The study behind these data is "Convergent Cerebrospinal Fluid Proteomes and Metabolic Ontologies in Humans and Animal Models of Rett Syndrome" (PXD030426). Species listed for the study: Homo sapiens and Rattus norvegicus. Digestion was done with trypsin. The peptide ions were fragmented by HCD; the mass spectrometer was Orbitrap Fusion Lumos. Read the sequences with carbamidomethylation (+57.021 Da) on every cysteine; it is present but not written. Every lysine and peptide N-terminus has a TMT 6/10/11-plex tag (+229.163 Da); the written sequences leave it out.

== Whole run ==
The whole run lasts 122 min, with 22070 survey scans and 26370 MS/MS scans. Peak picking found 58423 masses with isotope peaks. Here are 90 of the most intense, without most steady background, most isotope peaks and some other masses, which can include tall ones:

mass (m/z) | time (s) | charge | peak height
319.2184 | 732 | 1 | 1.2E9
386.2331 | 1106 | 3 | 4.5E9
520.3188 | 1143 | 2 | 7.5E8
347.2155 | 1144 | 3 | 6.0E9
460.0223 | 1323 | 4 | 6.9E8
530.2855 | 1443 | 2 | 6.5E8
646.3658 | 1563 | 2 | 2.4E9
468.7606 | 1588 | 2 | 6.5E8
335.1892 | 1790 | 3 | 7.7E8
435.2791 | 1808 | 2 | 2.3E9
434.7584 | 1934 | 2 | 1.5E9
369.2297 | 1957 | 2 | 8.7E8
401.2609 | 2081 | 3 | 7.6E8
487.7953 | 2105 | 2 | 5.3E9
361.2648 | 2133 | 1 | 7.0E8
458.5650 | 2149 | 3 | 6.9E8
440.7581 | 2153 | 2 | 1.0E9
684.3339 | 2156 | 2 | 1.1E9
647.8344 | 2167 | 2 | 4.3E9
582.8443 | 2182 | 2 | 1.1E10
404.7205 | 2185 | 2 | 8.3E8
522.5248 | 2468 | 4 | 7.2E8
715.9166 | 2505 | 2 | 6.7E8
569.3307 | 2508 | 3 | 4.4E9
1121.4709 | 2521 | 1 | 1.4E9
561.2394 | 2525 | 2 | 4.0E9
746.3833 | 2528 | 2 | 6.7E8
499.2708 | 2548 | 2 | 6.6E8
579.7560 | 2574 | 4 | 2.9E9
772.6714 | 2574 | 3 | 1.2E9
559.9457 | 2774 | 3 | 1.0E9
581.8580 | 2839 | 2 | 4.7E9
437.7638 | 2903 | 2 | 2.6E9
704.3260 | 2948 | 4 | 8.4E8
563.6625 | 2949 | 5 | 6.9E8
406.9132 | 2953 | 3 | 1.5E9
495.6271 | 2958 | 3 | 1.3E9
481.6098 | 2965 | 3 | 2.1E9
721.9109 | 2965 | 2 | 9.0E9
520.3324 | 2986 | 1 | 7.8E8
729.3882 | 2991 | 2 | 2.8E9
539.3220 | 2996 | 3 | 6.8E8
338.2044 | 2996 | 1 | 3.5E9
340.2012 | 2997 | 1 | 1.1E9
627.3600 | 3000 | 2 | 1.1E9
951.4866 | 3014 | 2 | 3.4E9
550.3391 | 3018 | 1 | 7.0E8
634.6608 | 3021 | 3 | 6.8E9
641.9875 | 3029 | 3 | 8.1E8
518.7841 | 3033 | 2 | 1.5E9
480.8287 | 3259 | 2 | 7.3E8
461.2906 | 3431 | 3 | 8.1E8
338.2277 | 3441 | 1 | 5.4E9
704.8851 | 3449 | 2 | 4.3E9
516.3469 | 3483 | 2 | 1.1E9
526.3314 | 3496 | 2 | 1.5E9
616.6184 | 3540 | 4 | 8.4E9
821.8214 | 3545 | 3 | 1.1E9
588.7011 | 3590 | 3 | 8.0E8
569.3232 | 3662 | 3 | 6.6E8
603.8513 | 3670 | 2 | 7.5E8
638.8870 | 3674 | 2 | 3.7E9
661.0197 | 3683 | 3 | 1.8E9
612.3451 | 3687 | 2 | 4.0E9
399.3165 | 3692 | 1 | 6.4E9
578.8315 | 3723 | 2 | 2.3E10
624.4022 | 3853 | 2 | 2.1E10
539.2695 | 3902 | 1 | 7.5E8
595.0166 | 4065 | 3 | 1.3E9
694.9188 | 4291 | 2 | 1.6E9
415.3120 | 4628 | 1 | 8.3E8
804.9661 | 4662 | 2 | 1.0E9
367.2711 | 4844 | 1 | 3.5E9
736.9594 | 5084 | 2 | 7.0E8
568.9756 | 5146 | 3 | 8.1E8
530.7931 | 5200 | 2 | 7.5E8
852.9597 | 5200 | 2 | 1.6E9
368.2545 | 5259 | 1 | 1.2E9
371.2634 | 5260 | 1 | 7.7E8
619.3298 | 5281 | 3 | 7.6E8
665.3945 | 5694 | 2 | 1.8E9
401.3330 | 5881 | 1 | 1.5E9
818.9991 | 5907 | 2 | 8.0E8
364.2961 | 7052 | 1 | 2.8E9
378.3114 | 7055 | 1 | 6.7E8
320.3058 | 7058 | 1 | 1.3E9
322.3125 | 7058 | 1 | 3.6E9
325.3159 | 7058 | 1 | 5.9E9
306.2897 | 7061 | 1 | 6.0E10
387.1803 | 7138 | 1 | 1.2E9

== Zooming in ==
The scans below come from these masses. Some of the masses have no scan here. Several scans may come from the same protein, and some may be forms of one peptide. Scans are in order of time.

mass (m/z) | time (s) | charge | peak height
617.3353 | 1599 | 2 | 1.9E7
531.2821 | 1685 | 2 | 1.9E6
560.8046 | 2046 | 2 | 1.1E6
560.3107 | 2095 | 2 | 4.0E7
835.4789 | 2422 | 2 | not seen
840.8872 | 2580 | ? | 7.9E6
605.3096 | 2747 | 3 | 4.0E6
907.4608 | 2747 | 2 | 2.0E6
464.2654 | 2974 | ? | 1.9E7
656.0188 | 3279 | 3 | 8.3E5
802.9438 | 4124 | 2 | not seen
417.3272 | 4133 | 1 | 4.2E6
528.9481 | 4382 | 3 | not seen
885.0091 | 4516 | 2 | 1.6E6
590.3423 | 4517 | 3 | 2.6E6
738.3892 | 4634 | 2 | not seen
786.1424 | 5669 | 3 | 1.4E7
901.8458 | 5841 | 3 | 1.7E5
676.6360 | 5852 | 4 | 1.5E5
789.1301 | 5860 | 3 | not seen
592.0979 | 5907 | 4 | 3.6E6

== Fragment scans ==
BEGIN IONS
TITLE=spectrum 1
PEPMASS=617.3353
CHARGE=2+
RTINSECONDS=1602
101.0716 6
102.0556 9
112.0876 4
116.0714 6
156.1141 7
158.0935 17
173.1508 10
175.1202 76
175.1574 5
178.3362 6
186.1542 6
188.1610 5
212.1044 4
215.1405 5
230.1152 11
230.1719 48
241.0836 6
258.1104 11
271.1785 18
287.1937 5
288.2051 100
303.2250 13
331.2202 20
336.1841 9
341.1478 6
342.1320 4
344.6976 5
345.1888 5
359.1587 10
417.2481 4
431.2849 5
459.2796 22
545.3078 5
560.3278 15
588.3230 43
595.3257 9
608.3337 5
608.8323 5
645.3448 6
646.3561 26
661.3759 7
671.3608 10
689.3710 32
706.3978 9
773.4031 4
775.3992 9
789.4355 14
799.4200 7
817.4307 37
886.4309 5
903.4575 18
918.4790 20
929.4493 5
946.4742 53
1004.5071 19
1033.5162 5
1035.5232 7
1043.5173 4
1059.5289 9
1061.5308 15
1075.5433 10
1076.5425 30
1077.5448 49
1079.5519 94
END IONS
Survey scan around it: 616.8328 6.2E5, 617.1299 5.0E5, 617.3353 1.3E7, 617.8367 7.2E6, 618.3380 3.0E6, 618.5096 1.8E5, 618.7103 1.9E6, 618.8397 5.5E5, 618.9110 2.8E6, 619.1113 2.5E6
Best hit: TQETQEIR (99%)
From: Keratin, type II cytoskeletal 78 (KRT78, Q8N1N4, Homo sapiens) (or a close relative)
Peaks accounted for:
| m/z | ion |
|---|---|
| 175.1202 | y1 |
| 288.2051 | y2 |
| 417.2481 | y3 |
| 545.3078 | y4 |
| 646.3561 | y5 |
| 775.3992 | y6 |
| 903.4575 | y7 |
| 331.2202 | b1 |
| 459.2796 | b2 |
| 588.3230 | b3 |
| 689.3710 | b4 |
| 817.4307 | b5 |
| 946.4742 | b6 |
| 158.0935 | y1-NH3 |
| 271.1785 | y2-NH3 |
| 886.4309 | y7-NH3 |
| 671.3608 | b4-H2O |
| 799.4200 | b5-H2O |
| 929.4493 | b6-NH3 |
| 303.2250 | a1 |
| 431.2849 | a2 |
| 560.3278 | a3 |
| 661.3759 | a4 |
| 789.4355 | a5 |
| 918.4790 | a6 |
| 608.3337 | precursor-H2O 2+ |
| 608.8323 | precursor-NH3 2+ |
| 212.1044 | int. TQ-H2O |
| 230.1152 | int. TQ |
| 258.1104 | int. QE |
| 341.1478 | int. QET-H2O |
| 359.1587 | int. QET |
| 101.0716 | imm(Q) |
| 102.0556 | imm(E) |
| 112.0876 | imm(R-NH3) |
| 230.1719 | tag ion |

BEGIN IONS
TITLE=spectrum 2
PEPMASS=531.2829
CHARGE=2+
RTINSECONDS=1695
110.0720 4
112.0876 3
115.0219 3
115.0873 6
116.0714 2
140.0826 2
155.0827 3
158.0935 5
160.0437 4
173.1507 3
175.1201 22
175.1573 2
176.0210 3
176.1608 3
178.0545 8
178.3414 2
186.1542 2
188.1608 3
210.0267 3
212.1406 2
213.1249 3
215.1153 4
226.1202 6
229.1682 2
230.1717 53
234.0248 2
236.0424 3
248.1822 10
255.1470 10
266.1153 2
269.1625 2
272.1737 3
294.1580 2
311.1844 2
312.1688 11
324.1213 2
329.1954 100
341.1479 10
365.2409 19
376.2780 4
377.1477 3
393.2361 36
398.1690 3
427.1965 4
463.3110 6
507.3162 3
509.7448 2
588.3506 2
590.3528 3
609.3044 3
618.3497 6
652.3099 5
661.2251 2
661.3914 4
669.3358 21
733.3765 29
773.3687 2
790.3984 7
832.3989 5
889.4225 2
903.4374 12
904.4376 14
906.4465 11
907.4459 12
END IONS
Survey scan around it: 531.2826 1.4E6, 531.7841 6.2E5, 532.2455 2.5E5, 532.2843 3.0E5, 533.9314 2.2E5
Best hit: none found

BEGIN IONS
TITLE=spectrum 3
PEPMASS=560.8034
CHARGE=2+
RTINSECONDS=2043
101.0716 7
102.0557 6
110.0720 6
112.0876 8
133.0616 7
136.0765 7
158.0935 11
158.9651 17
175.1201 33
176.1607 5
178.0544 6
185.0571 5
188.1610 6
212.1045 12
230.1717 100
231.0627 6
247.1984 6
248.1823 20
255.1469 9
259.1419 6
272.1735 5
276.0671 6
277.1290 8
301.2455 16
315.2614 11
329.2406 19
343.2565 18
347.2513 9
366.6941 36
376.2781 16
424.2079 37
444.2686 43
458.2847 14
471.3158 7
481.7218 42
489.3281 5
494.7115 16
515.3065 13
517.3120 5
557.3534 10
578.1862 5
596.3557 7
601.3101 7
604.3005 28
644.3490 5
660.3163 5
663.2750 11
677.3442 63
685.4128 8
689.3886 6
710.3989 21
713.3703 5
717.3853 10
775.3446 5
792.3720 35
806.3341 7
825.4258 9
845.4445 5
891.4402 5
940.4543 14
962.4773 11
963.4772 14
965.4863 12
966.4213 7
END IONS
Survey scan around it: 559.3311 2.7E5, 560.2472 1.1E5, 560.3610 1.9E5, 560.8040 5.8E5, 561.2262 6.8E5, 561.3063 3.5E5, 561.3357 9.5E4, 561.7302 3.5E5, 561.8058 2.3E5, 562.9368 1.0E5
Best hit: VN[Deamidated]CLQTR (99%)
From: Afamin (AFM, P43652, Homo sapiens)
Peaks accounted for:
| m/z | ion |
|---|---|
| 175.1201 | y1 |
| 517.3120 | y4 |
| 677.3442 | y5 |
| 792.3720 | y6 |
| 329.2406 | b1 |
| 444.2686 | b2 |
| 604.3005 | b3 |
| 717.3853 | b4 |
| 845.4445 | b5 |
| 158.0935 | y1-NH3 |
| 259.1419 | y2-NH3 |
| 660.3163 | y5-NH3 |
| 775.3446 | y6-NH3 |
| 301.2455 | a1 |
| 689.3886 | a4 |
| 101.0716 | imm(Q) |
| 112.0876 | imm(R-NH3) |
| 230.1717 | tag ion |

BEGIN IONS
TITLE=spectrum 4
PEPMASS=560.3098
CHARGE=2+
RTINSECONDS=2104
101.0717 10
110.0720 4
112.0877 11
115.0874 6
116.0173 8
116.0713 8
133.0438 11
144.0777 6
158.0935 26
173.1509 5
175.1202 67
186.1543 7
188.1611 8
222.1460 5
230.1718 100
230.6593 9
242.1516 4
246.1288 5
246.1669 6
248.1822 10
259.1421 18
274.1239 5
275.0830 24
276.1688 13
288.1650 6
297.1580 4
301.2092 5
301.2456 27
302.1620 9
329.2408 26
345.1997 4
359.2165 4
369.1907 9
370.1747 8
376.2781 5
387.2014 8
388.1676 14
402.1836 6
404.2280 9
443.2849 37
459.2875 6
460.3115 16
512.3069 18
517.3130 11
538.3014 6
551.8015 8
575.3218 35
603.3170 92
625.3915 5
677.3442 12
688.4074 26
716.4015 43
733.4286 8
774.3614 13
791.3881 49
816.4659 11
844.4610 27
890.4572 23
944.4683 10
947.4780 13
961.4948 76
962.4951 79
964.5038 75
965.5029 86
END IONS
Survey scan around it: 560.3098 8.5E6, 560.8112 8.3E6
Relative to scan 3, this peptide measures about 0.99 Da lighter. Shared peaks include that scan's b1, y1, y4 and y5. Shifted by that mass: that scan's b2 to 443.2849, b3 to 603.3170, b4 to 716.4015, b5 to 844.4610, y6 to 791.3881.
Best hit: VNCLQTR (99%)
From: Afamin (AFM, P43652, Homo sapiens)
Peaks accounted for:
| m/z | ion |
|---|---|
| 175.1202 | y1 |
| 276.1688 | y2 |
| 404.2280 | y3 |
| 517.3130 | y4 |
| 677.3442 | y5 |
| 791.3881 | y6 |
| 329.2408 | b1 |
| 443.2849 | b2 |
| 603.3170 | b3 |
| 716.4015 | b4 |
| 844.4610 | b5 |
| 158.0935 | y1-NH3 |
| 259.1421 | y2-NH3 |
| 387.2014 | y3-NH3 |
| 774.3614 | y6-NH3 |
| 301.2456 | a1 |
| 575.3218 | a3 |
| 688.4074 | a4 |
| 816.4659 | a5 |
| 551.8015 | precursor-NH3 2+ |
| 388.1676 | int. NCL |
| 402.1836 | int. CLQ |
| 101.0717 | imm(Q) |
| 112.0877 | imm(R-NH3) |
| 133.0438 | imm(C(cam)) |
| 230.1718 | tag ion |

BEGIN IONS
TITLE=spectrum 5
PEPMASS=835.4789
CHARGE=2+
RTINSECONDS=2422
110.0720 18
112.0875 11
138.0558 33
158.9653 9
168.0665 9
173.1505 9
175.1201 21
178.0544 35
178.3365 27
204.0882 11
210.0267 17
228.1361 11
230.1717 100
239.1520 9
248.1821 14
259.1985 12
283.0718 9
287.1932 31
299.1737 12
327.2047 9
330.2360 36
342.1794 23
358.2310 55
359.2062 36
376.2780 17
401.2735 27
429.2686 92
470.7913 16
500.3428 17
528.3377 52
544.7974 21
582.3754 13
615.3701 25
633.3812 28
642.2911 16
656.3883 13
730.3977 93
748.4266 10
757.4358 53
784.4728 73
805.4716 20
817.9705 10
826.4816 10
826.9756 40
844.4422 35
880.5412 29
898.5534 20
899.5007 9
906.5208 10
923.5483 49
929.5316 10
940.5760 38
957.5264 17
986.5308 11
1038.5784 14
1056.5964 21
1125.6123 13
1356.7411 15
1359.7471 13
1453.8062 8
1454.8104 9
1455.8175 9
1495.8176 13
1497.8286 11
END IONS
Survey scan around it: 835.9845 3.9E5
Best hit: GAAVSN[Deamidated]NIVVRPSR (99%)
From: Neuronal cell adhesion molecule (NRCAM, Q92823, Homo sapiens)
Peaks accounted for:
| m/z | ion |
|---|---|
| 175.1201 | y1 |
| 359.2062 | y3 |
| 940.5760 | y8 |
| 470.7913 | y8 2+ |
| 287.1932 | b1 |
| 358.2310 | b2 |
| 429.2686 | b3 |
| 528.3377 | b4 |
| 615.3701 | b5 |
| 730.3977 | b6 |
| 844.4422 | b7 |
| 957.5264 | b8 |
| 1056.5964 | b9 |
| 656.3883 | b11 2+ |
| 748.4266 | b13 2+ |
| 342.1794 | y3-NH3 |
| 923.5483 | y8-NH3 |
| 1125.6123 | y10-NH3 |
| 1038.5784 | b9-H2O |
| 259.1985 | a1 |
| 330.2360 | a2 |
| 401.2735 | a3 |
| 500.3428 | a4 |
| 929.5316 | a8 |
| 826.4816 | precursor-H2O 2+ |
| 826.9756 | precursor-NH3 2+ |
| 228.1361 | int. NI |
| 327.2047 | int. NIV |
| 112.0875 | imm(R-NH3) |
| 230.1717 | tag ion |

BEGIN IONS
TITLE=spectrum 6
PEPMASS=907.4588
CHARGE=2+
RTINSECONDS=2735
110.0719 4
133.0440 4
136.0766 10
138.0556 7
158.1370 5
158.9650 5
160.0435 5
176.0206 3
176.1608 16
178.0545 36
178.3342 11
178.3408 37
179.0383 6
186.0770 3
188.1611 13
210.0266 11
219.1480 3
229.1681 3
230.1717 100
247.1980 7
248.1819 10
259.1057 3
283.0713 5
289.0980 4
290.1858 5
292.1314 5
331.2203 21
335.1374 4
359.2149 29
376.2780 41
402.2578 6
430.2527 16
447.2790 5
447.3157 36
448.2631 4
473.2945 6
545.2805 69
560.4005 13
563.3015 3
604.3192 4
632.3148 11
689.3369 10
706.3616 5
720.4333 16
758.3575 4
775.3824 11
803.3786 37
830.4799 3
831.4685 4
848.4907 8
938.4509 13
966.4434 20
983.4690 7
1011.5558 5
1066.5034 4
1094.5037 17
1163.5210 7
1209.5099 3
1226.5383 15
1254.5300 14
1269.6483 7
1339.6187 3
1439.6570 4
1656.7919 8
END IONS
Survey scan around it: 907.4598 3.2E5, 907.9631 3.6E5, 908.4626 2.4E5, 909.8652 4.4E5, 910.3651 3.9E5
Best hit: EADSGNYQCIAK (99%)
From: Neuronal cell adhesion molecule (NRCAM, Q92823, Homo sapiens)
Peaks accounted for:
| m/z | ion |
|---|---|
| 376.2780 | y1 |
| 447.3157 | y2 |
| 560.4005 | y3 |
| 720.4333 | y4 |
| 848.4907 | y5 |
| 1011.5558 | y6 |
| 563.3015 | y7 2+ |
| 1269.6483 | y9 |
| 359.2149 | b1 |
| 430.2527 | b2 |
| 545.2805 | b3 |
| 632.3148 | b4 |
| 689.3369 | b5 |
| 803.3786 | b6 |
| 966.4434 | b7 |
| 1094.5037 | b8 |
| 1254.5300 | b9 |
| 831.4685 | y5-NH3 |
| 331.2203 | a1 |
| 402.2578 | a2 |
| 604.3192 | a4 |
| 775.3824 | a6 |
| 938.4509 | a7 |
| 1066.5034 | a8 |
| 1226.5383 | a9 |
| 259.1057 | int. SGN |
| 289.0980 | int. QC |
| 292.1314 | int. YQ |
| 335.1374 | int. GNY |
| 133.0440 | imm(C(cam)) |
| 136.0766 | imm(Y) |
| 230.1717 | tag ion |

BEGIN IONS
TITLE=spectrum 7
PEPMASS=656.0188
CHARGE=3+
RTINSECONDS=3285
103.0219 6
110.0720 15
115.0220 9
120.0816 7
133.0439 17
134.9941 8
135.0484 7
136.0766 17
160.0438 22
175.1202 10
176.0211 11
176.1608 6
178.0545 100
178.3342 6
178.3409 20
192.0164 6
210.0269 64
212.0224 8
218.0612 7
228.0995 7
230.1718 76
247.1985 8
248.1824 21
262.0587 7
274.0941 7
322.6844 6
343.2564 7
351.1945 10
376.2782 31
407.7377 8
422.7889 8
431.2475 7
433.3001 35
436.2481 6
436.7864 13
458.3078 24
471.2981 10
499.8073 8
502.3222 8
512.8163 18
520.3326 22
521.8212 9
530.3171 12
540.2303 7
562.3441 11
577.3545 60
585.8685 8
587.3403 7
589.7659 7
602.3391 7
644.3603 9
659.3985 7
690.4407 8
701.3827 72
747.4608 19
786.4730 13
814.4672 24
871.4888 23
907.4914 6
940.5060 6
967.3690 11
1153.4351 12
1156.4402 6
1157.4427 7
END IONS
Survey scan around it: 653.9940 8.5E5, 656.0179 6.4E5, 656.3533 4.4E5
Best hit: SGGVGGGLGSTCGLGSGK (99%)
From: Keratin, type II cytoskeletal 78 (KRT78, Q8N1N4, Homo sapiens) (or a close relative)
Peaks accounted for:
| m/z | ion |
|---|---|
| 376.2782 | y1 |
| 433.3001 | y2 |
| 520.3326 | y3 |
| 577.3545 | y4 |
| 690.4407 | y5 |
| 747.4608 | y6 |
| 907.4914 | y7 |
| 431.2475 | b3 |
| 530.3171 | b4 |
| 587.3403 | b5 |
| 644.3603 | b6 |
| 701.3827 | b7 |
| 814.4672 | b8 |
| 871.4888 | b9 |
| 502.3222 | y3-H2O |
| 940.5060 | b10-H2O |
| 786.4730 | a8 |
| 133.0439 | imm(C(cam)) |
| 230.1718 | tag ion |

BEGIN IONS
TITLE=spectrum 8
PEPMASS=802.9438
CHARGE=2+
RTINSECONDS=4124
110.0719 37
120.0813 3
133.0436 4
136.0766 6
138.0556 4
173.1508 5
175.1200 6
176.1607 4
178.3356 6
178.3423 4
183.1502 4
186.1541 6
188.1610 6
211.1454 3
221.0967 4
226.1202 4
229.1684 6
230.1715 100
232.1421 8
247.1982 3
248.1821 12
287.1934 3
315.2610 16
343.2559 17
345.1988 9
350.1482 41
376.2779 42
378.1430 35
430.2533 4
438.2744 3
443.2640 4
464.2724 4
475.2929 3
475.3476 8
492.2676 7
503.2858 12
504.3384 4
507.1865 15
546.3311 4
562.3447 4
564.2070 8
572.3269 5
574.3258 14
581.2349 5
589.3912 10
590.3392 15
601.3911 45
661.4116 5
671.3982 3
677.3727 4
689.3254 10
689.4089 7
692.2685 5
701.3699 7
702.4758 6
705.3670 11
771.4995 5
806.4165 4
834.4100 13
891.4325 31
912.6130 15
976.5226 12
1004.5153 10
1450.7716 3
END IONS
Best hit: ICAMEGLPQK (90%)
From: Afamin (AFM, P43652, Homo sapiens)
Peaks accounted for:
| m/z | ion |
|---|---|
| 376.2779 | y1 |
| 504.3384 | y2 |
| 601.3911 | y3 |
| 771.4995 | y5 |
| 343.2559 | b1 |
| 503.2858 | b2 |
| 574.3258 | b3 |
| 705.3670 | b4 |
| 834.4100 | b5 |
| 891.4325 | b6 |
| 1004.5153 | b7 |
| 315.2610 | a1 |
| 475.2929 | a2 |
| 546.3311 | a3 |
| 677.3727 | a4 |
| 806.4165 | a5 |
| 976.5226 | a7 |
| 133.0436 | imm(C(cam)) |
| 230.1715 | tag ion |

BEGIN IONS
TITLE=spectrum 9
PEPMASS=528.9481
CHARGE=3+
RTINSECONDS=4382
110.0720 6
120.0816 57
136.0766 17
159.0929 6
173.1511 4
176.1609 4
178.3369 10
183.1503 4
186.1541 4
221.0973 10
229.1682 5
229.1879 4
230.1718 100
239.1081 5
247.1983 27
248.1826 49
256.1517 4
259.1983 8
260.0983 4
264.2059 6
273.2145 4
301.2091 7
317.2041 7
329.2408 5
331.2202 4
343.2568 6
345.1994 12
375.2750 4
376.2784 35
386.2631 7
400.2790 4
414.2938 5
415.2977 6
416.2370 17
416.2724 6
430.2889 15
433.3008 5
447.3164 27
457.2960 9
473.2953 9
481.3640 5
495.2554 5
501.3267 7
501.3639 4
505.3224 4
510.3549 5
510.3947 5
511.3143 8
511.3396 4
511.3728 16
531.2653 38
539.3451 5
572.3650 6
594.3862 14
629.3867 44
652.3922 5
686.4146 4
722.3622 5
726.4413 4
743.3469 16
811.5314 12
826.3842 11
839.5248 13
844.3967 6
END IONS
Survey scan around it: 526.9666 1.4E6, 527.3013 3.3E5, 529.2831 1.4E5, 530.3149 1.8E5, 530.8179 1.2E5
Best hit: DADPDTFFAK (99%)
From: Afamin (AFM, P43652, Homo sapiens)
Peaks accounted for:
| m/z | ion |
|---|---|
| 376.2784 | y1 |
| 447.3164 | y2 |
| 594.3862 | y3 |
| 345.1994 | b1 |
| 416.2370 | b2 |
| 531.2653 | b3 |
| 743.3469 | b5 |
| 844.3967 | b6 |
| 430.2889 | y2-NH3 |
| 826.3842 | b6-H2O |
| 317.2041 | a1 |
| 120.0816 | imm(F) |
| 230.1718 | tag ion |

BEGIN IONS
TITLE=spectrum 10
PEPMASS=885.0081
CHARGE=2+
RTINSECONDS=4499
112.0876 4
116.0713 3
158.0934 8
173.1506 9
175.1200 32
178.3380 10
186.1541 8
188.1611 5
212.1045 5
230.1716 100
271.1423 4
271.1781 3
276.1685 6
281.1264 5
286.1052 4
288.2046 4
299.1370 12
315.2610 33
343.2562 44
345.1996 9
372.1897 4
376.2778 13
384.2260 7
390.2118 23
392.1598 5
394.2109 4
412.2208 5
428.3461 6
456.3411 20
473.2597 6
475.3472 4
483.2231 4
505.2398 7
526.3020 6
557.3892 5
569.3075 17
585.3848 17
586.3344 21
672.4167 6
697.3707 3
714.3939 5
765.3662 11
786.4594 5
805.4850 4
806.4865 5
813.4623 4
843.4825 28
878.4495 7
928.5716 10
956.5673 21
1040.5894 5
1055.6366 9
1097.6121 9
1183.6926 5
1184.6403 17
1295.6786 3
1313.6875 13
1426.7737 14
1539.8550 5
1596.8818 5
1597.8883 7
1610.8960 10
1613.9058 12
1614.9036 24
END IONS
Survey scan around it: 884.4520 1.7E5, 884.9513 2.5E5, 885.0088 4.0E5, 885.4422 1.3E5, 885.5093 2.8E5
Best hit: LLESGGGLVQPGGSLR (99%)
From: Ig-like domain-containing protein (AABR07065782.1, F1LWD0, Rattus norvegicus)
Peaks accounted for:
| m/z | ion |
|---|---|
| 175.1200 | y1 |
| 288.2046 | y2 |
| 586.3344 | y6 |
| 714.3939 | y7 |
| 813.4623 | y8 |
| 1040.5894 | y11 |
| 1097.6121 | y12 |
| 1184.6403 | y13 |
| 1313.6875 | y14 |
| 1426.7737 | y15 |
| 343.2562 | b1 |
| 456.3411 | b2 |
| 585.3848 | b3 |
| 672.4167 | b4 |
| 786.4594 | b6 |
| 843.4825 | b7 |
| 956.5673 | b8 |
| 1055.6366 | b9 |
| 1183.6926 | b10 |
| 158.0934 | y1-NH3 |
| 271.1781 | y2-NH3 |
| 569.3075 | y6-NH3 |
| 697.3707 | y7-NH3 |
| 1295.6786 | y14-H2O |
| 315.2610 | a1 |
| 428.3461 | a2 |
| 557.3892 | a3 |
| 928.5716 | a8 |
| 212.1045 | int. PGG |
| 299.1370 | int. PGGS |
| 412.2208 | int. PGGSL |
| 112.0876 | imm(R-NH3) |
| 230.1716 | tag ion |
Another precursor seems to contribute: DQYELLCLDNTR/2 at m/z 884.94, with y2 276.1685, y3 390.2118, b2 473.2597, y4 505.2398, b4 765.3662, b5 878.4495

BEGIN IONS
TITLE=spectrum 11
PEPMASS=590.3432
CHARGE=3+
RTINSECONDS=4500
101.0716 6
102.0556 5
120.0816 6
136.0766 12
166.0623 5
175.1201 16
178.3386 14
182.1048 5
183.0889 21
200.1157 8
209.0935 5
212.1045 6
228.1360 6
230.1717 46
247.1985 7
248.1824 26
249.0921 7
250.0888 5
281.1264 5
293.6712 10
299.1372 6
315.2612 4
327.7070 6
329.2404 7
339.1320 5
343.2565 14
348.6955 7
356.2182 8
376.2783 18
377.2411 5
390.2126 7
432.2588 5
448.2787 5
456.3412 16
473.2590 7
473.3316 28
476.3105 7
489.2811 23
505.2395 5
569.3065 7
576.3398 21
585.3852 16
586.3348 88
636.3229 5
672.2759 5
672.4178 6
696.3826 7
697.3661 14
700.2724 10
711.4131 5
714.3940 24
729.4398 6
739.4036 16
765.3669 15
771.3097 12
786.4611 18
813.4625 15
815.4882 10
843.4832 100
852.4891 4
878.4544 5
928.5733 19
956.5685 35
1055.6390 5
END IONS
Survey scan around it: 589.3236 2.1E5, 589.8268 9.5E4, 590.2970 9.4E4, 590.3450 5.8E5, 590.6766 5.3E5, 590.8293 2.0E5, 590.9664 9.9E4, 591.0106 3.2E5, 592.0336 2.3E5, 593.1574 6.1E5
The same neutral mass as scan 10, at another charge and at about the same time. Recurring here: scan 10's b6, b7, b8, b9, y1, y6, y7 and y8.
Best hit: LLESGGGLVQPGGSLR (99%)
From: Ig-like domain-containing protein (AABR07065782.1, F1LWD0, Rattus norvegicus)
Peaks accounted for:
| m/z | ion |
|---|---|
| 175.1201 | y1 |
| 432.2588 | y4 |
| 489.2811 | y5 |
| 586.3348 | y6 |
| 293.6712 | y6 2+ |
| 714.3940 | y7 |
| 813.4625 | y8 |
| 343.2565 | b1 |
| 456.3412 | b2 |
| 585.3852 | b3 |
| 672.4178 | b4 |
| 729.4398 | b5 |
| 786.4611 | b6 |
| 843.4832 | b7 |
| 956.5685 | b8 |
| 1055.6390 | b9 |
| 569.3065 | y6-NH3 |
| 696.3826 | y7-H2O |
| 697.3661 | y7-NH3 |
| 348.6955 | y7-H2O 2+ |
| 315.2612 | a1 |
| 815.4882 | a7 |
| 928.5733 | a8 |
| 212.1045 | int. PGG |
| 228.1360 | int. VQ |
| 299.1372 | int. PGGS |
| 101.0716 | imm(Q) |
| 102.0556 | imm(E) |
| 230.1717 | tag ion |
Another precursor seems to contribute: DQYELLCLDNTR/3 at m/z 590.30, with y3 390.2126, b2 473.2590, y4 505.2395, b3 636.3229, b4 765.3669, b5 878.4544

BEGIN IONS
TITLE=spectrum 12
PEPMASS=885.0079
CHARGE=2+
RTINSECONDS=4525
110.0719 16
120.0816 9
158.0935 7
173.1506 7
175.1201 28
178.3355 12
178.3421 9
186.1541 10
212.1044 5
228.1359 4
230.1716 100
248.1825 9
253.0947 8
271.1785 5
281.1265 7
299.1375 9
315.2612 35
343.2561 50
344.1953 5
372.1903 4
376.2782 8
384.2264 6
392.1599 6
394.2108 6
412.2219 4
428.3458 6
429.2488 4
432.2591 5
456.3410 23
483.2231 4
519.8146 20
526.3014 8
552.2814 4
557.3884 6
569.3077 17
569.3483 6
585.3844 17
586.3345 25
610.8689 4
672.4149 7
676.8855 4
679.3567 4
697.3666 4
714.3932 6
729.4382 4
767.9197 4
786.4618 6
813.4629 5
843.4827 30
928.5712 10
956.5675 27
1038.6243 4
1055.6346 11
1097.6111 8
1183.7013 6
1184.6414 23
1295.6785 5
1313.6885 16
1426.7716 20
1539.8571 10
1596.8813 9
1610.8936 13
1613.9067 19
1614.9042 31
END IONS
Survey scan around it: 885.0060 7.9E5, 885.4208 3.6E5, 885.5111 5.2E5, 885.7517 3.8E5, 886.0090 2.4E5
The same precursor as scan 10 and at about the same time. Shared peaks include scan 10's y1, y6, y7, y8, y12, y13, y14 and y15.
Best hit: LLESGGGLVQPGGSLR (99%)
From: Ig-like domain-containing protein (AABR07065782.1, F1LWD0, Rattus norvegicus)
Peaks accounted for:
| m/z | ion |
|---|---|
| 175.1201 | y1 |
| 432.2591 | y4 |
| 586.3345 | y6 |
| 714.3932 | y7 |
| 813.4629 | y8 |
| 1097.6111 | y12 |
| 1184.6414 | y13 |
| 1313.6885 | y14 |
| 1426.7716 | y15 |
| 343.2561 | b1 |
| 456.3410 | b2 |
| 585.3844 | b3 |
| 672.4149 | b4 |
| 729.4382 | b5 |
| 786.4618 | b6 |
| 843.4827 | b7 |
| 956.5675 | b8 |
| 1055.6346 | b9 |
| 1183.7013 | b10 |
| 158.0935 | y1-NH3 |
| 271.1785 | y2-NH3 |
| 569.3077 | y6-NH3 |
| 697.3666 | y7-NH3 |
| 1295.6785 | y14-H2O |
| 315.2612 | a1 |
| 428.3458 | a2 |
| 557.3884 | a3 |
| 928.5712 | a8 |
| 212.1044 | int. PGG |
| 228.1359 | int. VQ |
| 299.1375 | int. PGGS |
| 412.2219 | int. PGGSL |
| 230.1716 | tag ion |

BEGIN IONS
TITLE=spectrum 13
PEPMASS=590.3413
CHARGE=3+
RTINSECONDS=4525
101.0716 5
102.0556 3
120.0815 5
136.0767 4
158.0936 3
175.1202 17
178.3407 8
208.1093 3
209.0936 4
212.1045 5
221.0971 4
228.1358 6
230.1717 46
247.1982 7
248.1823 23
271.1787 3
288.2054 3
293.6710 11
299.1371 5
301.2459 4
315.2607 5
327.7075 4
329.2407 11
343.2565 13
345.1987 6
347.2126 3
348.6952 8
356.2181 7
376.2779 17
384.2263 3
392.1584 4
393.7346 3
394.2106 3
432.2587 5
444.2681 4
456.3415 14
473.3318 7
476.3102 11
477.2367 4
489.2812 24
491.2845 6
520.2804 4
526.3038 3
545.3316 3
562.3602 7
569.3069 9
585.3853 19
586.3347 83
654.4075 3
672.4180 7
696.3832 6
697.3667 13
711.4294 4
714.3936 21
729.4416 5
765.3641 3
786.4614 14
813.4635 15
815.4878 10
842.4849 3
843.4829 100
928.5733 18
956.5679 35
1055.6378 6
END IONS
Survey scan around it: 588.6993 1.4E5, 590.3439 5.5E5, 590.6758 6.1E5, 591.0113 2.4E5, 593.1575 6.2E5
The same neutral mass as scan 10, in a different charge state and at about the same time. Shared peaks include that scan's b7, b8, b9, y1, y2, y6, y7 and y8.
Best hit: LLESGGGLVQPGGSLR (99%)
From: Ig-like domain-containing protein (AABR07065782.1, F1LWD0, Rattus norvegicus)
Peaks accounted for:
| m/z | ion |
|---|---|
| 175.1202 | y1 |
| 288.2054 | y2 |
| 432.2587 | y4 |
| 489.2812 | y5 |
| 586.3347 | y6 |
| 293.6710 | y6 2+ |
| 714.3936 | y7 |
| 813.4635 | y8 |
| 343.2565 | b1 |
| 456.3415 | b2 |
| 585.3853 | b3 |
| 672.4180 | b4 |
| 729.4416 | b5 |
| 786.4614 | b6 |
| 843.4829 | b7 |
| 956.5679 | b8 |
| 1055.6378 | b9 |
| 158.0936 | y1-NH3 |
| 271.1787 | y2-NH3 |
| 569.3069 | y6-NH3 |
| 696.3832 | y7-H2O |
| 697.3667 | y7-NH3 |
| 348.6952 | y7-H2O 2+ |
| 654.4075 | b4-H2O |
| 711.4294 | b5-H2O |
| 315.2607 | a1 |
| 815.4878 | a7 |
| 928.5733 | a8 |
| 212.1045 | int. PGG |
| 228.1358 | int. VQ |
| 299.1371 | int. PGGS |
| 101.0716 | imm(Q) |
| 102.0556 | imm(E) |
| 230.1717 | tag ion |

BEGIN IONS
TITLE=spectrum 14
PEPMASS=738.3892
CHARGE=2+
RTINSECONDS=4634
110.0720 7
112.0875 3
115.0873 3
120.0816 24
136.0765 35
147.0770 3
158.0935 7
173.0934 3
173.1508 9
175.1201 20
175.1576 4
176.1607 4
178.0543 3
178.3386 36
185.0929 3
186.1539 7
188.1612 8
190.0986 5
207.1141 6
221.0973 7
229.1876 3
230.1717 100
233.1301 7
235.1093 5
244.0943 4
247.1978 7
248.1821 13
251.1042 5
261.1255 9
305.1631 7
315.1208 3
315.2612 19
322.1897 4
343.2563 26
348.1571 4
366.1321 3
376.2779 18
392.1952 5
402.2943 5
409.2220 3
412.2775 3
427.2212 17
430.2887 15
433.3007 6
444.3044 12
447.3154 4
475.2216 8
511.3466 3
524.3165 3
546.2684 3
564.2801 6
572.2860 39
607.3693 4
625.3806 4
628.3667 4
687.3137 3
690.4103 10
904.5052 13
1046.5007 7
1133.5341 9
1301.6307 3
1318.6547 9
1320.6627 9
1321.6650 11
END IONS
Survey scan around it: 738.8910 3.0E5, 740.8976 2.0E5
Best hit: LSPYVN[Deamidated]YSFR (99%)
From: Neuronal cell adhesion molecule (NRCAM, Q92823, Homo sapiens)
Peaks accounted for:
| m/z | ion |
|---|---|
| 175.1201 | y1 |
| 322.1897 | y2 |
| 409.2220 | y3 |
| 572.2860 | y4 |
| 687.3137 | y5 |
| 1046.5007 | y8 |
| 1133.5341 | y9 |
| 343.2563 | b1 |
| 430.2887 | b2 |
| 690.4103 | b4 |
| 904.5052 | b6 |
| 158.0935 | y1-NH3 |
| 305.1631 | y2-NH3 |
| 392.1952 | y3-NH3 |
| 412.2775 | b2-H2O |
| 315.2612 | a1 |
| 402.2943 | a2 |
| 185.0929 | int. SP |
| 207.1141 | int. SF-CO |
| 233.1301 | int. PY-CO |
| 235.1093 | int. SF |
| 251.1042 | int. YS |
| 261.1255 | int. PY |
| 348.1571 | int. SPY |
| 366.1321 | int. N[Deamidated]YS |
| 475.2216 | int. PYVN[Deamidated] |
| 112.0875 | imm(R-NH3) |
| 120.0816 | imm(F) |
| 136.0765 | imm(Y) |
| 230.1717 | tag ion |

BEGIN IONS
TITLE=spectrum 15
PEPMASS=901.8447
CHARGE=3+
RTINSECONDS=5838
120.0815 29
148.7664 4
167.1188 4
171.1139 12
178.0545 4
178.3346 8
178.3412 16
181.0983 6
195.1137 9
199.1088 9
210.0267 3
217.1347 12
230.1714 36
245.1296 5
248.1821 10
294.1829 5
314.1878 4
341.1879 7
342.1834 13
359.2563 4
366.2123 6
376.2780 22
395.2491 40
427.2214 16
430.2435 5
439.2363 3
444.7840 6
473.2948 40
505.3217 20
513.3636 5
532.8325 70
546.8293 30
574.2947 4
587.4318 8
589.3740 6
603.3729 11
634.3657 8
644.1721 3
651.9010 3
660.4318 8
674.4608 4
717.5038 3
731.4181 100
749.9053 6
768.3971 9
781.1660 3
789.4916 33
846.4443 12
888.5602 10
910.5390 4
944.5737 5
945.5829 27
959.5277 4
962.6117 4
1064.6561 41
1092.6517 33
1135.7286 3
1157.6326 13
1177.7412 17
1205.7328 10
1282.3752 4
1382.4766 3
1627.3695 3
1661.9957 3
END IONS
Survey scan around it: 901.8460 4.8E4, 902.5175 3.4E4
Best hit: KSDVGFLPPFPTLDPEEK (99%)
From: Afamin (AFM, P43652, Homo sapiens)
Peaks accounted for:
| m/z | ion |
|---|---|
| 376.2780 | y1 |
| 505.3217 | y2 |
| 634.3657 | y3 |
| 731.4181 | y4 |
| 366.2123 | y4 2+ |
| 846.4443 | y5 |
| 959.5277 | y6 |
| 1157.6326 | y8 |
| 749.9053 | y11 2+ |
| 587.4318 | b1 |
| 674.4608 | b2 |
| 789.4916 | b3 |
| 395.2491 | b3 2+ |
| 888.5602 | b4 |
| 444.7840 | b4 2+ |
| 945.5829 | b5 |
| 473.2948 | b5 2+ |
| 1092.6517 | b6 |
| 546.8293 | b6 2+ |
| 1205.7328 | b7 |
| 603.3729 | b7 2+ |
| 651.9010 | b8 2+ |
| 1064.6561 | a6 |
| 1177.7412 | a7 |
| 167.1188 | int. PP-CO |
| 171.1139 | int. PT-CO |
| 181.0983 | int. PT-H2O |
| 195.1137 | int. PP |
| 199.1088 | int. PT |
| 217.1347 | int. PF-CO |
| 245.1296 | int. PF |
| 342.1834 | int. PPF |
| 427.2214 | int. PTLD |
| 439.2363 | int. PPFP |
| 120.0815 | imm(F) |
| 230.1714 | tag ion |

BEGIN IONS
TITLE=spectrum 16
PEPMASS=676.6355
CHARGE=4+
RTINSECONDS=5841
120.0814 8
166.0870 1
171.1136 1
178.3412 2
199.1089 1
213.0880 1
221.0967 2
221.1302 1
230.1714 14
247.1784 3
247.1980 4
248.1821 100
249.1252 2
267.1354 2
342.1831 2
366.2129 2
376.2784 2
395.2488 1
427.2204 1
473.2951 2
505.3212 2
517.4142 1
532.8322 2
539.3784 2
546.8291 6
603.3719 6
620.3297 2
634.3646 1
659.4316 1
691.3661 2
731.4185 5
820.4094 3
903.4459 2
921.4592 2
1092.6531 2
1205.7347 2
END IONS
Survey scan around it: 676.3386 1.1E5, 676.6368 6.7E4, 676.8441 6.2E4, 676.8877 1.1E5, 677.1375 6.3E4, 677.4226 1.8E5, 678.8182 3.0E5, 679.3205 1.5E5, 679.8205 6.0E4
The same neutral mass as scan 15, in a different charge state and at about the same time. Shared peaks include scan 15's b6 2+, b7, b7 2+, y1, y2, y3, y4 and y4 2+.
Best hit: KSDVGFLPPFPTLDPEEK (90%)
From: Afamin (AFM, P43652, Homo sapiens)
Peaks accounted for:
| m/z | ion |
|---|---|
| 376.2784 | y1 |
| 505.3212 | y2 |
| 634.3646 | y3 |
| 731.4185 | y4 |
| 366.2129 | y4 2+ |
| 395.2488 | b3 2+ |
| 473.2951 | b5 2+ |
| 1092.6531 | b6 |
| 546.8291 | b6 2+ |
| 1205.7347 | b7 |
| 603.3719 | b7 2+ |
| 120.0814 | imm(F) |
| 230.1714 | tag ion |

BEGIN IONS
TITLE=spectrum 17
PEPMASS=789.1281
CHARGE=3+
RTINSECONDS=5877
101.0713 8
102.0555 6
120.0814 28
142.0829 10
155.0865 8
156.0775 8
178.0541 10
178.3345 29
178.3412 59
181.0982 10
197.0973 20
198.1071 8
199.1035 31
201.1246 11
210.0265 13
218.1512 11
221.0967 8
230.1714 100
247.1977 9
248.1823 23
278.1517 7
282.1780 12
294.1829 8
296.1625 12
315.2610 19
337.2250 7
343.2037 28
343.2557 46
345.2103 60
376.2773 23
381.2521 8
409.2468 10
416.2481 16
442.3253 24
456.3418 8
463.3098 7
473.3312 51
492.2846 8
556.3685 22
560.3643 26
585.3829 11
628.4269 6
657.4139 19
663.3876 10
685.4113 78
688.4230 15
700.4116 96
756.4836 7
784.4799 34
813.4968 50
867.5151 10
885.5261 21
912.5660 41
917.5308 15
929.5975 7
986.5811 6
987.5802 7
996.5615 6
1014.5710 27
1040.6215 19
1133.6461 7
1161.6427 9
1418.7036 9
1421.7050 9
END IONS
Best hit: LLEDLVQPPTITQQSPK (99%)
From: Neuronal cell adhesion molecule (NRCAM, Q92823, Homo sapiens)
Peaks accounted for:
| m/z | ion |
|---|---|
| 376.2773 | y1 |
| 473.3312 | y2 |
| 560.3643 | y3 |
| 688.4230 | y4 |
| 917.5308 | y6 |
| 663.3876 | y10 2+ |
| 343.2557 | b1 |
| 456.3418 | b2 |
| 585.3829 | b3 |
| 700.4116 | b4 |
| 813.4968 | b5 |
| 912.5660 | b6 |
| 1040.6215 | b7 |
| 315.2610 | a1 |
| 278.1517 | int. PPT-H2O |
| 296.1625 | int. PPT |
| 409.2468 | int. PPTI |
| 101.0713 | imm(Q) |
| 102.0555 | imm(E) |
| 230.1714 | tag ion |

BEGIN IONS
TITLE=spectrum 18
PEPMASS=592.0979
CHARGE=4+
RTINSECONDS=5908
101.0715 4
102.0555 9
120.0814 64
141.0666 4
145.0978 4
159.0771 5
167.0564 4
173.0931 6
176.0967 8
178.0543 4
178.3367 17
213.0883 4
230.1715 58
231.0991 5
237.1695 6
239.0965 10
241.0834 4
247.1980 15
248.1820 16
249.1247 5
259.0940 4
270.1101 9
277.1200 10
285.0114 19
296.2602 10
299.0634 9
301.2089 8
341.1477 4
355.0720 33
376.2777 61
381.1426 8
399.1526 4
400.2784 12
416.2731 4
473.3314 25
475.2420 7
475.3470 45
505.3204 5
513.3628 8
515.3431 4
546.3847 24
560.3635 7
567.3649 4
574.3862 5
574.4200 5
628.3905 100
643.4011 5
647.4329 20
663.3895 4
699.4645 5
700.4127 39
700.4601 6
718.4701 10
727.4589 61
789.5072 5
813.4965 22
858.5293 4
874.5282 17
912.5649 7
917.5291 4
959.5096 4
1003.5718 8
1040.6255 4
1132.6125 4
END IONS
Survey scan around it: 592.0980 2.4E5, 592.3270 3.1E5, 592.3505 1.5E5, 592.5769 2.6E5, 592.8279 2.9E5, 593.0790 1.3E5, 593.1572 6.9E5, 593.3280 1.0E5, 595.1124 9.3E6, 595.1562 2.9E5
The same neutral mass as scan 17, in a different charge state. Shared peaks include scan 17's b5, b6, b7, y1, y2, y3, y6 and y10 2+.
Best hit: LLEDLVQPPTITQQSPK (99%)
From: Neuronal cell adhesion molecule (NRCAM, Q92823, Homo sapiens)
Peaks accounted for:
| m/z | ion |
|---|---|
| 376.2777 | y1 |
| 473.3314 | y2 |
| 237.1695 | y2 2+ |
| 560.3635 | y3 |
| 917.5291 | y6 |
| 663.3895 | y10 2+ |
| 700.4127 | b4 |
| 813.4965 | b5 |
| 912.5649 | b6 |
| 1040.6255 | b7 |
| 101.0715 | imm(Q) |
| 102.0555 | imm(E) |
| 230.1715 | tag ion |
Another precursor seems to contribute: AVLDVFEEGTEASAATAVK/4 at m/z 592.33, with b2 400.2784, y2 475.3470, b3 513.3628, y3 546.3847, b4 628.3905, y4 647.4329, y5 718.4701, b5 727.4589, y6 789.5072, b6 874.5282, b7 1003.5718, b8 1132.6125

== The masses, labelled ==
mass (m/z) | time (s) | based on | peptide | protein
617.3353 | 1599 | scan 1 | TQETQEIR | KRT78 (or a close relative)
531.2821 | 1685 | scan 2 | no label | -
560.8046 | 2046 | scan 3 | VN[Deamidated]CLQTR | AFM
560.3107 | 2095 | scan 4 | VNCLQTR | AFM
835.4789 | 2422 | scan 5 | GAAVSN[Deamidated]NIVVRPSR | NRCAM
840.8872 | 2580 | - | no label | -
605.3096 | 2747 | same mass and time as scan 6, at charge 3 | EADSGNYQCIAK | NRCAM
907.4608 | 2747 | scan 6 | EADSGNYQCIAK | NRCAM
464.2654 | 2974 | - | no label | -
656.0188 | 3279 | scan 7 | SGGVGGGLGSTCGLGSGK | KRT78 (or a close relative)
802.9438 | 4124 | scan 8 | ICAMEGLPQK | AFM
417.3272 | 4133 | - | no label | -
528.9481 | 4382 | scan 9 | DADPDTFFAK | AFM
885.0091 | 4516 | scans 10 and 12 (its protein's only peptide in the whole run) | LLESGGGLVQPGGSLR | Ig-like domain-containing protein (F1LWD0) (rests on one peptide)
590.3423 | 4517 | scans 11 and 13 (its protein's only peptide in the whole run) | LLESGGGLVQPGGSLR | Ig-like domain-containing protein (F1LWD0) (rests on one peptide)
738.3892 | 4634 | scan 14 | LSPYVN[Deamidated]YSFR | NRCAM
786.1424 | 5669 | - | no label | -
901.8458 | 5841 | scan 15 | KSDVGFLPPFPTLDPEEK | AFM
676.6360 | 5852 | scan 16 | KSDVGFLPPFPTLDPEEK | AFM
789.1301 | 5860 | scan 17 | LLEDLVQPPTITQQSPK | NRCAM
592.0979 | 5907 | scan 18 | LLEDLVQPPTITQQSPK | NRCAM

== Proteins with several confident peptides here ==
- Scans 1 and 7: 2 peptides of Keratin, type II cytoskeletal 78 (KRT78, Q8N1N4, Homo sapiens). These scans cover residues 109-116 and 444-461 of its 520 residues.
- Scans 3, 4, 8, 9, 15 and 16: 4 peptides of Afamin (AFM, P43652, Homo sapiens). These scans cover residues 98-107, 130-147, 199-205 and 344-353 of its 599 residues.
- Scans 5, 6, 14, 17 and 18: 4 peptides of Neuronal cell adhesion molecule (NRCAM, Q92823, Homo sapiens). These scans cover residues 38-54, 130-143, 332-343 and 711-720 of its 1304 residues.